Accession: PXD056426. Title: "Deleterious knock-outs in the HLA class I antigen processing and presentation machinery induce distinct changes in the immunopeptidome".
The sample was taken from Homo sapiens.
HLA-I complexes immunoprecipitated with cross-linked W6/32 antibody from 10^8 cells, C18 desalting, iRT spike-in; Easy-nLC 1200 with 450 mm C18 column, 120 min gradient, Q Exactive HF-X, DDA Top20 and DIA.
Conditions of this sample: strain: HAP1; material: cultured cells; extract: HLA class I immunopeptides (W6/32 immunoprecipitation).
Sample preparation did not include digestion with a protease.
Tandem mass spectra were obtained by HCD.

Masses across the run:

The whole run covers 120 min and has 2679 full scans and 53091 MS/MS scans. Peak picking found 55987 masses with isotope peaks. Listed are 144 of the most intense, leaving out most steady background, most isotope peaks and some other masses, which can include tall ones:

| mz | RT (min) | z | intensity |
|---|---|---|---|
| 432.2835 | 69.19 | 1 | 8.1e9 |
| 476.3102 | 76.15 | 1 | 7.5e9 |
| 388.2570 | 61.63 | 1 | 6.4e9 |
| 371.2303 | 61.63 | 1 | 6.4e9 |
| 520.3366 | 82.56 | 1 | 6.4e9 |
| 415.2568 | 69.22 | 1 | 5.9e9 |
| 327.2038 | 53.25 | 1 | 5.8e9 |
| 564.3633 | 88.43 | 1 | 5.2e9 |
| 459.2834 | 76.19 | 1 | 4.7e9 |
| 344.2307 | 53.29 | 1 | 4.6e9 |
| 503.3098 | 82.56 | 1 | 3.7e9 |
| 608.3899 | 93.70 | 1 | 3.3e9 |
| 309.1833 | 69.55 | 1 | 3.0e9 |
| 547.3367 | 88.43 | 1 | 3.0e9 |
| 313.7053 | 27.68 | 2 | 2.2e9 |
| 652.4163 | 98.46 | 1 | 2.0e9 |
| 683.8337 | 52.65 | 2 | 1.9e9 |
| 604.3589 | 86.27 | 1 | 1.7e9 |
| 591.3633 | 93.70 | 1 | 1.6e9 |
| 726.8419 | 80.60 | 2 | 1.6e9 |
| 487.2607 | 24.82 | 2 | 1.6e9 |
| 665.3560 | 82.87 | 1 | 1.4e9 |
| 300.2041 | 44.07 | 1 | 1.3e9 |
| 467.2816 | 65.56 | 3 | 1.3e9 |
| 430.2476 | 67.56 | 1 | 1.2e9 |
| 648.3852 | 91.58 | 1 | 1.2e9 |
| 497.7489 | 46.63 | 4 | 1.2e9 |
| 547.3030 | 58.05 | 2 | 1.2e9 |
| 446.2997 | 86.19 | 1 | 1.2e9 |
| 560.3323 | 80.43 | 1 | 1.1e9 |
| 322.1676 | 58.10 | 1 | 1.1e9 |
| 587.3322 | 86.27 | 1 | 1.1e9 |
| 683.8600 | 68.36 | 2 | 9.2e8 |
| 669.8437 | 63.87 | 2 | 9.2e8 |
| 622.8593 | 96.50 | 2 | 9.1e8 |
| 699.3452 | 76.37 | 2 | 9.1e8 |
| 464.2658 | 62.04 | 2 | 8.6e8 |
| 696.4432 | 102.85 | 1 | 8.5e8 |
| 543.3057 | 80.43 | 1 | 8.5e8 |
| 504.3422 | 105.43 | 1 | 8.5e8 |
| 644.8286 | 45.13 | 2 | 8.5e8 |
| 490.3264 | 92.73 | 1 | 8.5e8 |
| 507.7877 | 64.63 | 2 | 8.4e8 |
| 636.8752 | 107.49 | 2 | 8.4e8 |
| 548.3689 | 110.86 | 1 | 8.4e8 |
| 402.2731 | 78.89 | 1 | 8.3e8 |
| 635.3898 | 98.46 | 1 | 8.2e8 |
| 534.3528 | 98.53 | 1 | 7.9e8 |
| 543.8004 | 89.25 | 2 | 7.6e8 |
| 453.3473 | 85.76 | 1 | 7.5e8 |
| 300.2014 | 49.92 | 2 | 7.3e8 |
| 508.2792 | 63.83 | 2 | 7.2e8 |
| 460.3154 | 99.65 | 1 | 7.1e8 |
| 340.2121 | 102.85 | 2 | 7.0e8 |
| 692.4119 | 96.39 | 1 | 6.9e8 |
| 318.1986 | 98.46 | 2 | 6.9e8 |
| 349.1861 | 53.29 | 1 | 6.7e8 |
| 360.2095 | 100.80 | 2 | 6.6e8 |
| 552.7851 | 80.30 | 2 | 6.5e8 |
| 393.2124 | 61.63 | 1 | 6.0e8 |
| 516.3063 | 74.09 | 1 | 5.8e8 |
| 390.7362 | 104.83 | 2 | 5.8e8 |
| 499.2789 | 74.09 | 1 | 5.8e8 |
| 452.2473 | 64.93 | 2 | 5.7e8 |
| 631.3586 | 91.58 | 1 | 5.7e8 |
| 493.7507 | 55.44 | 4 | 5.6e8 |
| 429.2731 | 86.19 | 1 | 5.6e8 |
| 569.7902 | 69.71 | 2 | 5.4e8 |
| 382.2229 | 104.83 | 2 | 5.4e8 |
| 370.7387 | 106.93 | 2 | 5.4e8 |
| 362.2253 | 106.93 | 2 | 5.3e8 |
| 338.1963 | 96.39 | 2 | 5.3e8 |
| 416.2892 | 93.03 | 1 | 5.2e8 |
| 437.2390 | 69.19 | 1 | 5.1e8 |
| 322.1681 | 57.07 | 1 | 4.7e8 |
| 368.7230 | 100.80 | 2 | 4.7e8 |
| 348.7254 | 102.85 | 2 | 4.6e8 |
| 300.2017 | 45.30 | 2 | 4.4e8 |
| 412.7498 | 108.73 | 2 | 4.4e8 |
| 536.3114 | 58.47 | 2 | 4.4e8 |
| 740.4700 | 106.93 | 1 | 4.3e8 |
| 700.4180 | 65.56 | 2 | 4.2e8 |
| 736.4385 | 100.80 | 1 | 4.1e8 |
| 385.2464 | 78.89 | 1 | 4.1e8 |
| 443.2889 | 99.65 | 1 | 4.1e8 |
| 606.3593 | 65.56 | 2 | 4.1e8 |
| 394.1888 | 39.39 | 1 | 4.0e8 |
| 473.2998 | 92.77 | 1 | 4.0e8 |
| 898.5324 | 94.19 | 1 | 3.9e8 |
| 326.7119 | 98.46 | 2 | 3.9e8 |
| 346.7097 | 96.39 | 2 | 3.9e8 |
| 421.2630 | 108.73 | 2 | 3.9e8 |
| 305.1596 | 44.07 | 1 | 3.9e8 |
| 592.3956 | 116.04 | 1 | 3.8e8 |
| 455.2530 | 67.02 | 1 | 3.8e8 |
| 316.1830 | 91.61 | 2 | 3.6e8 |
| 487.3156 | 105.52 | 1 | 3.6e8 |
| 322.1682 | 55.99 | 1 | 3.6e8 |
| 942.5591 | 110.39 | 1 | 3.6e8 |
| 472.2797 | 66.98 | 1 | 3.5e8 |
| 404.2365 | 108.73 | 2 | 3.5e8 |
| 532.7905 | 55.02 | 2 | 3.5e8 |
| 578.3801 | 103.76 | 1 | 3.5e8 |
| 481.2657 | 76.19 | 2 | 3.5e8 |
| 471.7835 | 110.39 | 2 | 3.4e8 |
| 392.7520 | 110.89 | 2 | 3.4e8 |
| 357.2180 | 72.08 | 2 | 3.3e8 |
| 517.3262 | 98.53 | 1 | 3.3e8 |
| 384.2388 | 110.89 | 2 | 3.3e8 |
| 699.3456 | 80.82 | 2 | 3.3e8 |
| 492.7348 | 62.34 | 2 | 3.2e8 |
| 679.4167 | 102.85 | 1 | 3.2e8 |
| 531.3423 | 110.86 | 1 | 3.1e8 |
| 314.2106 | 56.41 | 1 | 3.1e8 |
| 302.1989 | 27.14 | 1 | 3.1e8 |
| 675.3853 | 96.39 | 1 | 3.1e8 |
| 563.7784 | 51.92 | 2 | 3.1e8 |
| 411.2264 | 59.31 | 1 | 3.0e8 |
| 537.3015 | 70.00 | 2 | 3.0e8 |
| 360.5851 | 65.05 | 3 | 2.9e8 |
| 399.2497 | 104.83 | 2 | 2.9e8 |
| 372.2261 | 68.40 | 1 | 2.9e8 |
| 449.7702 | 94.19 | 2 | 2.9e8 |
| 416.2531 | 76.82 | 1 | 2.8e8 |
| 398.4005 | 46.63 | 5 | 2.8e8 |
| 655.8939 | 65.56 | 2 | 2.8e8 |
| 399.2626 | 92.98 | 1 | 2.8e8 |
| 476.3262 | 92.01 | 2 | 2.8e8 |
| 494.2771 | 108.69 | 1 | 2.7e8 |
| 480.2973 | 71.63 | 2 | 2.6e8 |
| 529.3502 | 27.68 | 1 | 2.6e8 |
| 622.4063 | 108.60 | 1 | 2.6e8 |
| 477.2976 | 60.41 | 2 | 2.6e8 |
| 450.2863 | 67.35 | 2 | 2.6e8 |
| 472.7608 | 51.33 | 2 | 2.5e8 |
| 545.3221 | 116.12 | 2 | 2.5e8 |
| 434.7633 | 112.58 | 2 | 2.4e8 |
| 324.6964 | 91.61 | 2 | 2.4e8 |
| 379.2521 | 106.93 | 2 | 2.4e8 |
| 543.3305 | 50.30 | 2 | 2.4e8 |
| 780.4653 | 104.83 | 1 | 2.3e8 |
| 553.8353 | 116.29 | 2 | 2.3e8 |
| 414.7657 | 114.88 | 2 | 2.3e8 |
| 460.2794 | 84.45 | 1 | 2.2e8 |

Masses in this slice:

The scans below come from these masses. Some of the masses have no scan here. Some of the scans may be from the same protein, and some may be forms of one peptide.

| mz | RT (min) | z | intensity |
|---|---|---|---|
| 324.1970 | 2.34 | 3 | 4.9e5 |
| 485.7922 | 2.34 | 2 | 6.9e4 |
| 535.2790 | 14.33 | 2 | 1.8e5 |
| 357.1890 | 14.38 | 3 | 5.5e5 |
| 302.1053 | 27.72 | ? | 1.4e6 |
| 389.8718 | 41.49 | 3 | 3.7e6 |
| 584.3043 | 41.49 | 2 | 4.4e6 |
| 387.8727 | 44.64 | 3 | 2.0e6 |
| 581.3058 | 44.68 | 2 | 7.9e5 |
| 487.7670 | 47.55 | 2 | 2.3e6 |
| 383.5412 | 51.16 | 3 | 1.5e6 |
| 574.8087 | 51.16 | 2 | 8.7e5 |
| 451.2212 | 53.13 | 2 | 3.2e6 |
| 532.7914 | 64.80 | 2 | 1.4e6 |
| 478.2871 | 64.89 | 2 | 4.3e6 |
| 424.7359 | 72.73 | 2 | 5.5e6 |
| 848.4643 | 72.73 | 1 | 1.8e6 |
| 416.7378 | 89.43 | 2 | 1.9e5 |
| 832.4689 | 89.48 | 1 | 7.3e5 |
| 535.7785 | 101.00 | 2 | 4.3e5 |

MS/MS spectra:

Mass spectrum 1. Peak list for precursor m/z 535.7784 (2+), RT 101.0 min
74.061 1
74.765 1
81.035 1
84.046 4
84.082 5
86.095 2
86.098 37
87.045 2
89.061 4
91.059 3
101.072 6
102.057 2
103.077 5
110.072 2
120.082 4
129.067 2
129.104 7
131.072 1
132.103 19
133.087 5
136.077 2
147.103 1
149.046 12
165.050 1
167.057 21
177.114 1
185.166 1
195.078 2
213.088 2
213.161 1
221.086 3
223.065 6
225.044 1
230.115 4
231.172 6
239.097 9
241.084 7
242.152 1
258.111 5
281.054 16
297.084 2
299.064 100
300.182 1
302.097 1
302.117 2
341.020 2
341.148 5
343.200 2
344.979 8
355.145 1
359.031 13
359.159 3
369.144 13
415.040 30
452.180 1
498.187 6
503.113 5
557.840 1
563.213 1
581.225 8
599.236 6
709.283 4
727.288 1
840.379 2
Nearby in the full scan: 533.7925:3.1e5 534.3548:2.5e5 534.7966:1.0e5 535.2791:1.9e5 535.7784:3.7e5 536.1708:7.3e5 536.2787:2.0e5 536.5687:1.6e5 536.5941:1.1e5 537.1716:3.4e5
Fragment assignments:
y1: 132.103
y2: 231.172
b2: 241.084
b3: 369.144
b4: 498.187
b5: 599.236
b7: 840.379
y2-H2O: 213.161
b5-H2O: 581.225
b6-H2O: 709.283
a1: 84.046
a2: 213.088
a3: 341.148
int(TQI): 343.200
int(QET): 359.159
T immonium: 74.061
L/I immonium: 86.098
Q immonium: 101.072
E immonium: 102.057
Rank 1: (-17.03)-QEQETQIVL
Certainty: 99%
Other possibilities: none close

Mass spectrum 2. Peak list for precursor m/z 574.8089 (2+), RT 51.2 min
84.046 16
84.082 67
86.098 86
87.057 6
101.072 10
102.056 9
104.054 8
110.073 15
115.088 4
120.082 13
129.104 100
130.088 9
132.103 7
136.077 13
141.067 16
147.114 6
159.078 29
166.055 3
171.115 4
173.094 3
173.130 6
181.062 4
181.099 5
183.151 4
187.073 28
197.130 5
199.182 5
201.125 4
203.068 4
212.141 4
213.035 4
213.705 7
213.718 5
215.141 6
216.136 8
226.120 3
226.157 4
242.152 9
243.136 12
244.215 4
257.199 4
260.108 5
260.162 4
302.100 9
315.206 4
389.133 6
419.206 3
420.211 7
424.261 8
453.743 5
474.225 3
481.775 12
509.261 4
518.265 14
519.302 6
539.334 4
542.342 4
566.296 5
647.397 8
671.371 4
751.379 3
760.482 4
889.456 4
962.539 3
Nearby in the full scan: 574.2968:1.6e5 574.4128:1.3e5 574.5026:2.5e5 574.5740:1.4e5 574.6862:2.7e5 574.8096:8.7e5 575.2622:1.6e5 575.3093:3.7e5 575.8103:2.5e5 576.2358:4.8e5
Fragment assignments:
y1: 132.103
y2: 260.162
y4: 519.302
y5: 647.397
y6: 760.482
y7²⁺: 424.261
y8: 962.539
y8²⁺: 481.775
b2: 187.073
b3: 302.100
b4: 389.133
b8: 889.456
b9²⁺: 509.261
y2-H2O: 242.152
y2-NH3: 243.136
a2: 159.078
precursor-NH3²⁺: 566.296
E-H2O immonium: 84.046
K-NH3 immonium: 84.082
L/I immonium: 86.098
Q immonium: 101.072
E immonium: 102.056
M immonium: 104.054
Rank 1: GEDSLKKMQL
Certainty: 99%
Other possibilities: none close

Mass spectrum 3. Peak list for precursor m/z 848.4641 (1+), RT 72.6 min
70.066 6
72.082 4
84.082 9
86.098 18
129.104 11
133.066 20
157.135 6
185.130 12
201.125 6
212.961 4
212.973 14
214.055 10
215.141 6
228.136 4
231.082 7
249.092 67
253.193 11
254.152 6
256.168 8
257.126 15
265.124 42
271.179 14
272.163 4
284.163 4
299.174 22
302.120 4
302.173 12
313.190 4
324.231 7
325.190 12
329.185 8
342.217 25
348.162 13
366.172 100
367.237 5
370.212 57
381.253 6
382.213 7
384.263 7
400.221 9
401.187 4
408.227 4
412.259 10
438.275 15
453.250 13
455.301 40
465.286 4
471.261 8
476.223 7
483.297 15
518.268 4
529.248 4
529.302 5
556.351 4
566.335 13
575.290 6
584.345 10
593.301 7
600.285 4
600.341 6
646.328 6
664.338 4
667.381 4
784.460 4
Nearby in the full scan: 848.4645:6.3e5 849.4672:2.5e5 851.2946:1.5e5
Fragment assignments:
y2: 265.124
y3: 366.172
y6: 593.301
y7: 664.338
b2: 185.130
b3: 256.168
b4: 313.190
b5: 370.212
b6: 483.297
b7: 584.345
y2-CH4SO: 201.125
y3-CH4SO: 302.173
y3-H2O: 348.162
y5-H2O: 518.268
y6-CH4SO: 529.302
y6-H2O: 575.290
y7-CH4SO: 600.341
y7-H2O: 646.328
b6-H2O: 465.286
b7-H2O: 566.335
b8-CH4SO: 667.381
a2: 157.135
a5: 342.217
a6: 455.301
a7: 556.351
precursor-CH4SO: 784.460
int(GGI): 228.136
int(GIT-H2O): 254.152
int(GIT): 272.163
int(LAGG): 299.174
int(GGIT): 329.185
V immonium: 72.082
L/I immonium: 86.098
Rank 1: ALAGGITM(+15.99)V
Certainty: 99%
Other possibilities: none close

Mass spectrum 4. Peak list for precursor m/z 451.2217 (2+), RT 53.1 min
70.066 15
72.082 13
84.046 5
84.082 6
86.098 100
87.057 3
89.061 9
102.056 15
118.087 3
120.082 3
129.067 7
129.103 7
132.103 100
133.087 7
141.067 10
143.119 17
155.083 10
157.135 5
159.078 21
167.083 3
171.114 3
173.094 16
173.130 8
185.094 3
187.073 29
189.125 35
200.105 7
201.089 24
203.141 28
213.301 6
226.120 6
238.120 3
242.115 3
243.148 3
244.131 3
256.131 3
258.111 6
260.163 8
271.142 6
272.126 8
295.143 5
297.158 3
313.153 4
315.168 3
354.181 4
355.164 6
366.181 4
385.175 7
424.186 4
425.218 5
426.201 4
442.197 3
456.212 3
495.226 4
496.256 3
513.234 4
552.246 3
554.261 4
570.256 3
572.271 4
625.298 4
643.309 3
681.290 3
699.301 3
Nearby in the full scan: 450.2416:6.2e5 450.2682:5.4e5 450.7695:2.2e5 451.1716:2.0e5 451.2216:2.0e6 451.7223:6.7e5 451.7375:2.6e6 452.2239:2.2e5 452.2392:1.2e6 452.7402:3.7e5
Fragment assignments:
y1: 132.103
y2: 203.141
b2: 187.073
b3: 258.111
b7: 570.256
b8: 699.301
b7-H2O: 552.246
b8-H2O: 681.290
a2: 159.078
int(AG): 129.067
int(GP): 155.083
int(PS-H2O): 167.083
int(EA-CO): 173.094
int(PS): 185.094
int(EA): 201.089
int(AGP): 226.120
int(PSA-H2O): 238.120
int(GPS): 242.115
int(PSA): 256.131
int(AEA): 272.126
int(AGPS): 313.153
int(EAGP): 355.164
int(PSAE): 385.175
int(PSAEA): 456.212
P immonium: 70.066
E-H2O immonium: 84.046
L/I immonium: 86.098
E immonium: 102.056
Rank 1: GEAGPSAEAL
Certainty: 65%
Other possibilities: SAEAPGGEAL 35%

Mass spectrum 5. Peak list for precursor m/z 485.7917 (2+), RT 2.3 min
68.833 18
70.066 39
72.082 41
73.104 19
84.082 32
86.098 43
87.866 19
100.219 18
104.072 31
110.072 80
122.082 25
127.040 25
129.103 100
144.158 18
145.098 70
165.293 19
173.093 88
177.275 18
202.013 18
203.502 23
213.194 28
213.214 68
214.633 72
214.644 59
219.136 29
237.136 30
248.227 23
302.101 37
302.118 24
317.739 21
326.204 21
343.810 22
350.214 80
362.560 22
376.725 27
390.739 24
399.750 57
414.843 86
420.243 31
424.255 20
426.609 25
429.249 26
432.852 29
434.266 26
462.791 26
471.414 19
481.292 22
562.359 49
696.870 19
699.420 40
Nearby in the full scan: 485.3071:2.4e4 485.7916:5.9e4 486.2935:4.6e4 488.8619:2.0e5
Fragment assignments:
y2: 219.136
y4: 434.266
y5: 562.359
y6: 699.420
y6²⁺: 350.214
y7²⁺: 399.750
b2: 173.093
b7²⁺: 376.725
b8²⁺: 420.243
y7-H2O²⁺: 390.739
a2: 145.098
int(HKSK): 481.292
V immonium: 72.082
K-NH3 immonium: 84.082
L/I immonium: 86.098
H immonium: 110.072
Rank 1: TAVHKSKSL
Certainty: 99%
Other possibilities: none close

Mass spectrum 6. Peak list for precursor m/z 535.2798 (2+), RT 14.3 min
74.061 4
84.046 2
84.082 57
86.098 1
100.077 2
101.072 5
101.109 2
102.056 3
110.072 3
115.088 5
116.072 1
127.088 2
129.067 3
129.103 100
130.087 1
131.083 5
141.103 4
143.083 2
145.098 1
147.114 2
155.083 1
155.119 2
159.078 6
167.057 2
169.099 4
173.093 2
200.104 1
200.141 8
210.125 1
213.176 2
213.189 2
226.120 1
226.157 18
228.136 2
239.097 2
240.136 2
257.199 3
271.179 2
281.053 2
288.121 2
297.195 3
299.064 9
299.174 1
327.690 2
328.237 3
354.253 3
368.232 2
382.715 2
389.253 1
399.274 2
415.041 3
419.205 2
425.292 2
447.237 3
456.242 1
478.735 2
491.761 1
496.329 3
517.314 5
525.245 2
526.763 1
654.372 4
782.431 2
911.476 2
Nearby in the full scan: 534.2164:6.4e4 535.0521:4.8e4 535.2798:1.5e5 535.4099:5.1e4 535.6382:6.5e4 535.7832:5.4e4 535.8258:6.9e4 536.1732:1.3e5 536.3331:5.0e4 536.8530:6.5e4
Fragment assignments:
y3: 389.253
y4: 517.314
y5: 654.372
y5²⁺: 327.690
y6: 782.431
y7: 911.476
y7²⁺: 456.242
y8²⁺: 491.761
b2: 159.078
b3: 288.121
b7²⁺: 419.205
y6-H2O²⁺: 382.715
y7-H2O²⁺: 447.237
a2: 131.083
precursor-NH3²⁺: 526.763
T immonium: 74.061
E-H2O immonium: 84.046
L/I immonium: 86.098
Q immonium: 101.072
E immonium: 102.056
H immonium: 110.072
Rank 1: SAEQHQRTL
Certainty: 90%
Other possibilities: none close

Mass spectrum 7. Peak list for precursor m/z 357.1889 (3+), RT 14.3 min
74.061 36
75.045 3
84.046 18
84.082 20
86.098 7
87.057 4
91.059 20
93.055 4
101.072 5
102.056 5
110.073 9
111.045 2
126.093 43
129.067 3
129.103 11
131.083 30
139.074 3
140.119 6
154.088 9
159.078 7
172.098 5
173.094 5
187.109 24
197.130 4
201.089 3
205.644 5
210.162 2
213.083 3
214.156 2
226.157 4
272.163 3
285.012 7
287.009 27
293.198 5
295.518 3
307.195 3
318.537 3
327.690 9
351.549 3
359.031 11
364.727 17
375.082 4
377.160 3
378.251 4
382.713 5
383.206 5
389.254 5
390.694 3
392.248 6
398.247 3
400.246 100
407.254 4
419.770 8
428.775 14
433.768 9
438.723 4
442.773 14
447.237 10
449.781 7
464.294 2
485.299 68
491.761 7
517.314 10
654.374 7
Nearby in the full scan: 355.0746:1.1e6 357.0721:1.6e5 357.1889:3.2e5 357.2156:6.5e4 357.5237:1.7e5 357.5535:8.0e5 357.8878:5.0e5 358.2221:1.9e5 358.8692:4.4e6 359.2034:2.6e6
Same neutral mass as scan 6, at another charge and at about the same time. Recurring here: that scan's b2, y3, y4, y5, y5²⁺ and y8²⁺.
Fragment assignments:
y3: 389.254
y4: 517.314
y5: 654.374
y5²⁺: 327.690
y8²⁺: 491.761
b2: 159.078
y6-H2O²⁺: 382.713
y6-NH3²⁺: 383.206
y7-H2O²⁺: 447.237
a2: 131.083
T immonium: 74.061
E-H2O immonium: 84.046
L/I immonium: 86.098
Q immonium: 101.072
E immonium: 102.056
H immonium: 110.073
Rank 1: SAEQHQRTL
Certainty: 99%
Other possibilities: none close

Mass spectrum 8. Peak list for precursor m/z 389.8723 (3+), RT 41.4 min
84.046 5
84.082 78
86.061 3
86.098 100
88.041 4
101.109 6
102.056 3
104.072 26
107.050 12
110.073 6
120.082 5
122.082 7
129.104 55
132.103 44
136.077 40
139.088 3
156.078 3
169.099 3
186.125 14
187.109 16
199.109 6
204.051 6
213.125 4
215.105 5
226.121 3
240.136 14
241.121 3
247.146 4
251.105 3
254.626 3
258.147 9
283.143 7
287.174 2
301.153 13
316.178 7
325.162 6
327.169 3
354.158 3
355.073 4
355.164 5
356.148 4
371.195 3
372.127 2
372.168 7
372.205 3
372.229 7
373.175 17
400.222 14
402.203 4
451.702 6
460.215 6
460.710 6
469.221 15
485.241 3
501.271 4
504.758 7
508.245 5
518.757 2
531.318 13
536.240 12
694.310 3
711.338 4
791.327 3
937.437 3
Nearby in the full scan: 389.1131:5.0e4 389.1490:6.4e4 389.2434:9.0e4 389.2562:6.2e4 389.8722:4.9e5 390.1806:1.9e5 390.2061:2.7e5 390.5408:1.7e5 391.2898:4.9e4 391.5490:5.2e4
Fragment assignments:
y1: 132.103
y5: 531.318
b2: 258.147
b3: 373.175
b4: 536.240
b6: 694.310
b8: 937.437
b8²⁺: 469.221
b9²⁺: 518.757
b2-H2O: 240.136
b2-NH3: 241.121
b3-H2O: 355.164
b3-NH3: 356.148
b8-H2O²⁺: 460.215
b8-NH3²⁺: 460.710
a1: 101.109
a4: 508.245
int(GK): 186.125
int(DV-CO): 187.109
int(DV): 215.105
int(TGK): 287.174
int(GKD): 301.153
int(GKDV): 400.222
int(TGKD): 402.203
E-H2O immonium: 84.046
K-NH3 immonium: 84.082
L/I immonium: 86.098
D immonium: 88.041
E immonium: 102.056
Y immonium: 136.077
Rank 1: KEDYTGKDVL
Certainty: 99%
Other possibilities: none close

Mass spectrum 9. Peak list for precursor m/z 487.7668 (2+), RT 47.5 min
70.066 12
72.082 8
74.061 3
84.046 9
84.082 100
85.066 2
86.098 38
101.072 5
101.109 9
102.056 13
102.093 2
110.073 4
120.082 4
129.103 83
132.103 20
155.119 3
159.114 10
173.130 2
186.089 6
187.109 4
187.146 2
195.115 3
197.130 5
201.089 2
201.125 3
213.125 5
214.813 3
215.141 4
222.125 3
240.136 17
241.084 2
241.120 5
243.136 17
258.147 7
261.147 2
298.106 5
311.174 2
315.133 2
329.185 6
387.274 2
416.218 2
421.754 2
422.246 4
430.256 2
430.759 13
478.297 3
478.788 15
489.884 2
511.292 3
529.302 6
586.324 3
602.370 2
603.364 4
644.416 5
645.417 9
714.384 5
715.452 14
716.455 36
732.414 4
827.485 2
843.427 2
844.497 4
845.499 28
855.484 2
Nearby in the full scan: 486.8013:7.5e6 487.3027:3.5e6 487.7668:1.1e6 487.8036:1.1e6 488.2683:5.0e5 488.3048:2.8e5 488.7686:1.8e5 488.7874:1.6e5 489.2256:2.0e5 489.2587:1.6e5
Fragment assignments:
y1: 132.103
y2: 261.147
b2: 258.147
b3: 329.185
b4: 416.218
b5: 529.302
b6: 586.324
b7: 714.384
b8: 843.427
y2-H2O: 243.136
b2-H2O: 240.136
b2-NH3: 241.120
b3-H2O: 311.174
b5-H2O: 511.292
a1: 101.109
int(GQE): 315.133
E-H2O immonium: 84.046
K-NH3 immonium: 84.082
L/I immonium: 86.098
Q immonium: 101.072
E immonium: 102.056
Rank 1: KEASIGQEL
Certainty: 99%
Other possibilities: none close
Further peaks fit a co-eluting peptide: KEAGSIVRL, charge 2, m/z 486.80; its peaks: y3 387.274, y6 644.416, y7 715.452, y8 844.497

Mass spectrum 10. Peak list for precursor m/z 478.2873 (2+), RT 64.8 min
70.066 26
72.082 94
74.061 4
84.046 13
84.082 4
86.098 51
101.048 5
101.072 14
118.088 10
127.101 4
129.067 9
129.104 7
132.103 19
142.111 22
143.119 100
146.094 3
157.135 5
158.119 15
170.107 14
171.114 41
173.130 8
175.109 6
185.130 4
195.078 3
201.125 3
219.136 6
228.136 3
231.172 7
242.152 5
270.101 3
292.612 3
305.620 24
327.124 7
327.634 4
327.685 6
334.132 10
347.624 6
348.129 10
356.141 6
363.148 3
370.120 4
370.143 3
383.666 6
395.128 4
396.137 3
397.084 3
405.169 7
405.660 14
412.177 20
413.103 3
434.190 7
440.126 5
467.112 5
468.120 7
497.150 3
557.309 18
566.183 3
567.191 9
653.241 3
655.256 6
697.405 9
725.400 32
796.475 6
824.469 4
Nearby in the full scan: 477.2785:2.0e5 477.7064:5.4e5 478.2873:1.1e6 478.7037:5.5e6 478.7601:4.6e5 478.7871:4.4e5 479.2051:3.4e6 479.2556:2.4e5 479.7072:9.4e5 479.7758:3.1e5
Fragment assignments:
y1: 132.103
y2: 231.172
b5: 557.309
b6²⁺: 327.685
b7: 725.400
b8: 824.469
a7: 697.405
a8: 796.475
P immonium: 70.066
V immonium: 72.082
T immonium: 74.061
E-H2O immonium: 84.046
L/I immonium: 86.098
Rank 1: RELTGPAVL
Certainty: 98%
Other possibilities: none close

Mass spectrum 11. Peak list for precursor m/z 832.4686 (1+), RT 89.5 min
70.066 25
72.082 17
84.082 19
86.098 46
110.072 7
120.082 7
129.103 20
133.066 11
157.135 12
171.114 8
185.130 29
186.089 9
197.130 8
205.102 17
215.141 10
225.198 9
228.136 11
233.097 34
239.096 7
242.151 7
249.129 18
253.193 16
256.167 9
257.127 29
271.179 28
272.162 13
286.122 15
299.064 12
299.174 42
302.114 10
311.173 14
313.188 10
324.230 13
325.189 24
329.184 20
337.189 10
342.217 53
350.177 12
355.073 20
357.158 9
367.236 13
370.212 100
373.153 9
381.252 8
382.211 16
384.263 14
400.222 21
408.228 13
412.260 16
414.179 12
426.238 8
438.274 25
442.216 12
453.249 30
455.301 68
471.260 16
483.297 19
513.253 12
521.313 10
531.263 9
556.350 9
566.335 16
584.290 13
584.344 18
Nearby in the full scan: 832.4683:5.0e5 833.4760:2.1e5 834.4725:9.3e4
Compared with scan 3, this peptide measures about 16.00 Da lighter. Recurring here: scan 3's b2, b3, b4, b5, b6 and b7. Shifted by that mass: that scan's y2 to 249.129, y3 to 350.177.
Fragment assignments:
y2: 249.129
y3: 350.177
b2: 185.130
b3: 256.167
b4: 313.188
b5: 370.212
b6: 483.297
b7: 584.344
b7-H2O: 566.335
a2: 157.135
a5: 342.217
a6: 455.301
a7: 556.350
int(AGG): 186.089
int(GGI): 228.136
int(LAG): 242.151
int(GIT): 272.162
int(LAGG): 299.174
int(GGIT): 329.184
V immonium: 72.082
L/I immonium: 86.098
Rank 1: ALAGGITMV
Certainty: 95%
Other possibilities: ANAILTVM 5%

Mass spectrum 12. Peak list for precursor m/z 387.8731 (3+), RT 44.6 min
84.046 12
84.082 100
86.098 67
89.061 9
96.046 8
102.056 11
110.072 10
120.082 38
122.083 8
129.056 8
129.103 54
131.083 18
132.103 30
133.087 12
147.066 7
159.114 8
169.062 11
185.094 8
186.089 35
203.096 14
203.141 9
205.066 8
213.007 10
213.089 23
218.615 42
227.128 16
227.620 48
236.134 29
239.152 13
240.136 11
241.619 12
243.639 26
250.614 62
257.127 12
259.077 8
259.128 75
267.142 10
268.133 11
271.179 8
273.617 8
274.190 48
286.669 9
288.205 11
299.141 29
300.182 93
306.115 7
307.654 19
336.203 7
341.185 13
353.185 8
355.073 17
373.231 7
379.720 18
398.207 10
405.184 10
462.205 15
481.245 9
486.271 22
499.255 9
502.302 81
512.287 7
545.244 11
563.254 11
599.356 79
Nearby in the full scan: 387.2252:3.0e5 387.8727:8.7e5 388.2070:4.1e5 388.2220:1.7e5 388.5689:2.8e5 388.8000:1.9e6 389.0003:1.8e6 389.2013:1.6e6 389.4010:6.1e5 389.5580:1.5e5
Fragment assignments:
y1: 132.103
y2: 288.205
y4: 502.302
y5: 599.356
y5²⁺: 300.182
b3: 405.184
b3²⁺: 203.096
b4: 462.205
b5: 563.254
y2-NH3: 271.179
b2-H2O: 240.136
b3-CH4SO: 341.185
b4-CH4SO: 398.207
b5-CH4SO: 499.255
b5-H2O: 545.244
b5-NH3²⁺: 273.617
int(M(+15.99)GT): 306.115
E-H2O immonium: 84.046
K-NH3 immonium: 84.082
L/I immonium: 86.098
E immonium: 102.056
Rank 1: KEM(+15.99)GTPDVRI
Certainty: 99%
Other possibilities: none close

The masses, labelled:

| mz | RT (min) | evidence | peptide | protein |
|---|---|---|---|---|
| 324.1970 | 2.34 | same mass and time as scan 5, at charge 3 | TAVHKSKSL | SREBF1 |
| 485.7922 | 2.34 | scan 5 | TAVHKSKSL | SREBF1 |
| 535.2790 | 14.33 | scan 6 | SAEQHQRTL | GCC2 |
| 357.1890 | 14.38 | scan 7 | SAEQHQRTL | GCC2 |
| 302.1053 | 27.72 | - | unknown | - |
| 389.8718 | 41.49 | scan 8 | KEDYTGKDVL | SMS |
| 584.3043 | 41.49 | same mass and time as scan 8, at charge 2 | KEDYTGKDVL | SMS |
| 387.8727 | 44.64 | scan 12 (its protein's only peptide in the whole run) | KEM(+15.99)GTPDVRI | RPL31 (rests on one peptide) |
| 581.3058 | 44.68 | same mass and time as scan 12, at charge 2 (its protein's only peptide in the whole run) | KEM(+15.99)GTPDVRI | RPL31 (rests on one peptide) |
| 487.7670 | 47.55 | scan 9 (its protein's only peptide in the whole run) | KEASIGQEL | ZNF562 (rests on one peptide) |
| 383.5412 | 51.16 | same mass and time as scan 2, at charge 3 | GEDSLKKMQL | QKI |
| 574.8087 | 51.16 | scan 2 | GEDSLKKMQL | QKI |
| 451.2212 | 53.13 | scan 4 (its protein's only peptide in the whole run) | GEAGPSAEAL (uncertain) | NACC1, if the peptide is right (rests on one peptide) |
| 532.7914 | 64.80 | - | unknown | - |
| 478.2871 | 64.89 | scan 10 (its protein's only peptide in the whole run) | RELTGPAVL | POLD1 (rests on one peptide) |
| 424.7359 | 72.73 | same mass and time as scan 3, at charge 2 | ALAGGITM(+15.99)V | CAD |
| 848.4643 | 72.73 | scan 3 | ALAGGITM(+15.99)V | CAD |
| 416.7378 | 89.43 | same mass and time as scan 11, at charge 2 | ALAGGITMV | CAD |
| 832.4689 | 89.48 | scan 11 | ALAGGITMV | CAD |
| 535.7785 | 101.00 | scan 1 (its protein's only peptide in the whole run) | (-17.03)-QEQETQIVL | WRN (rests on one peptide) |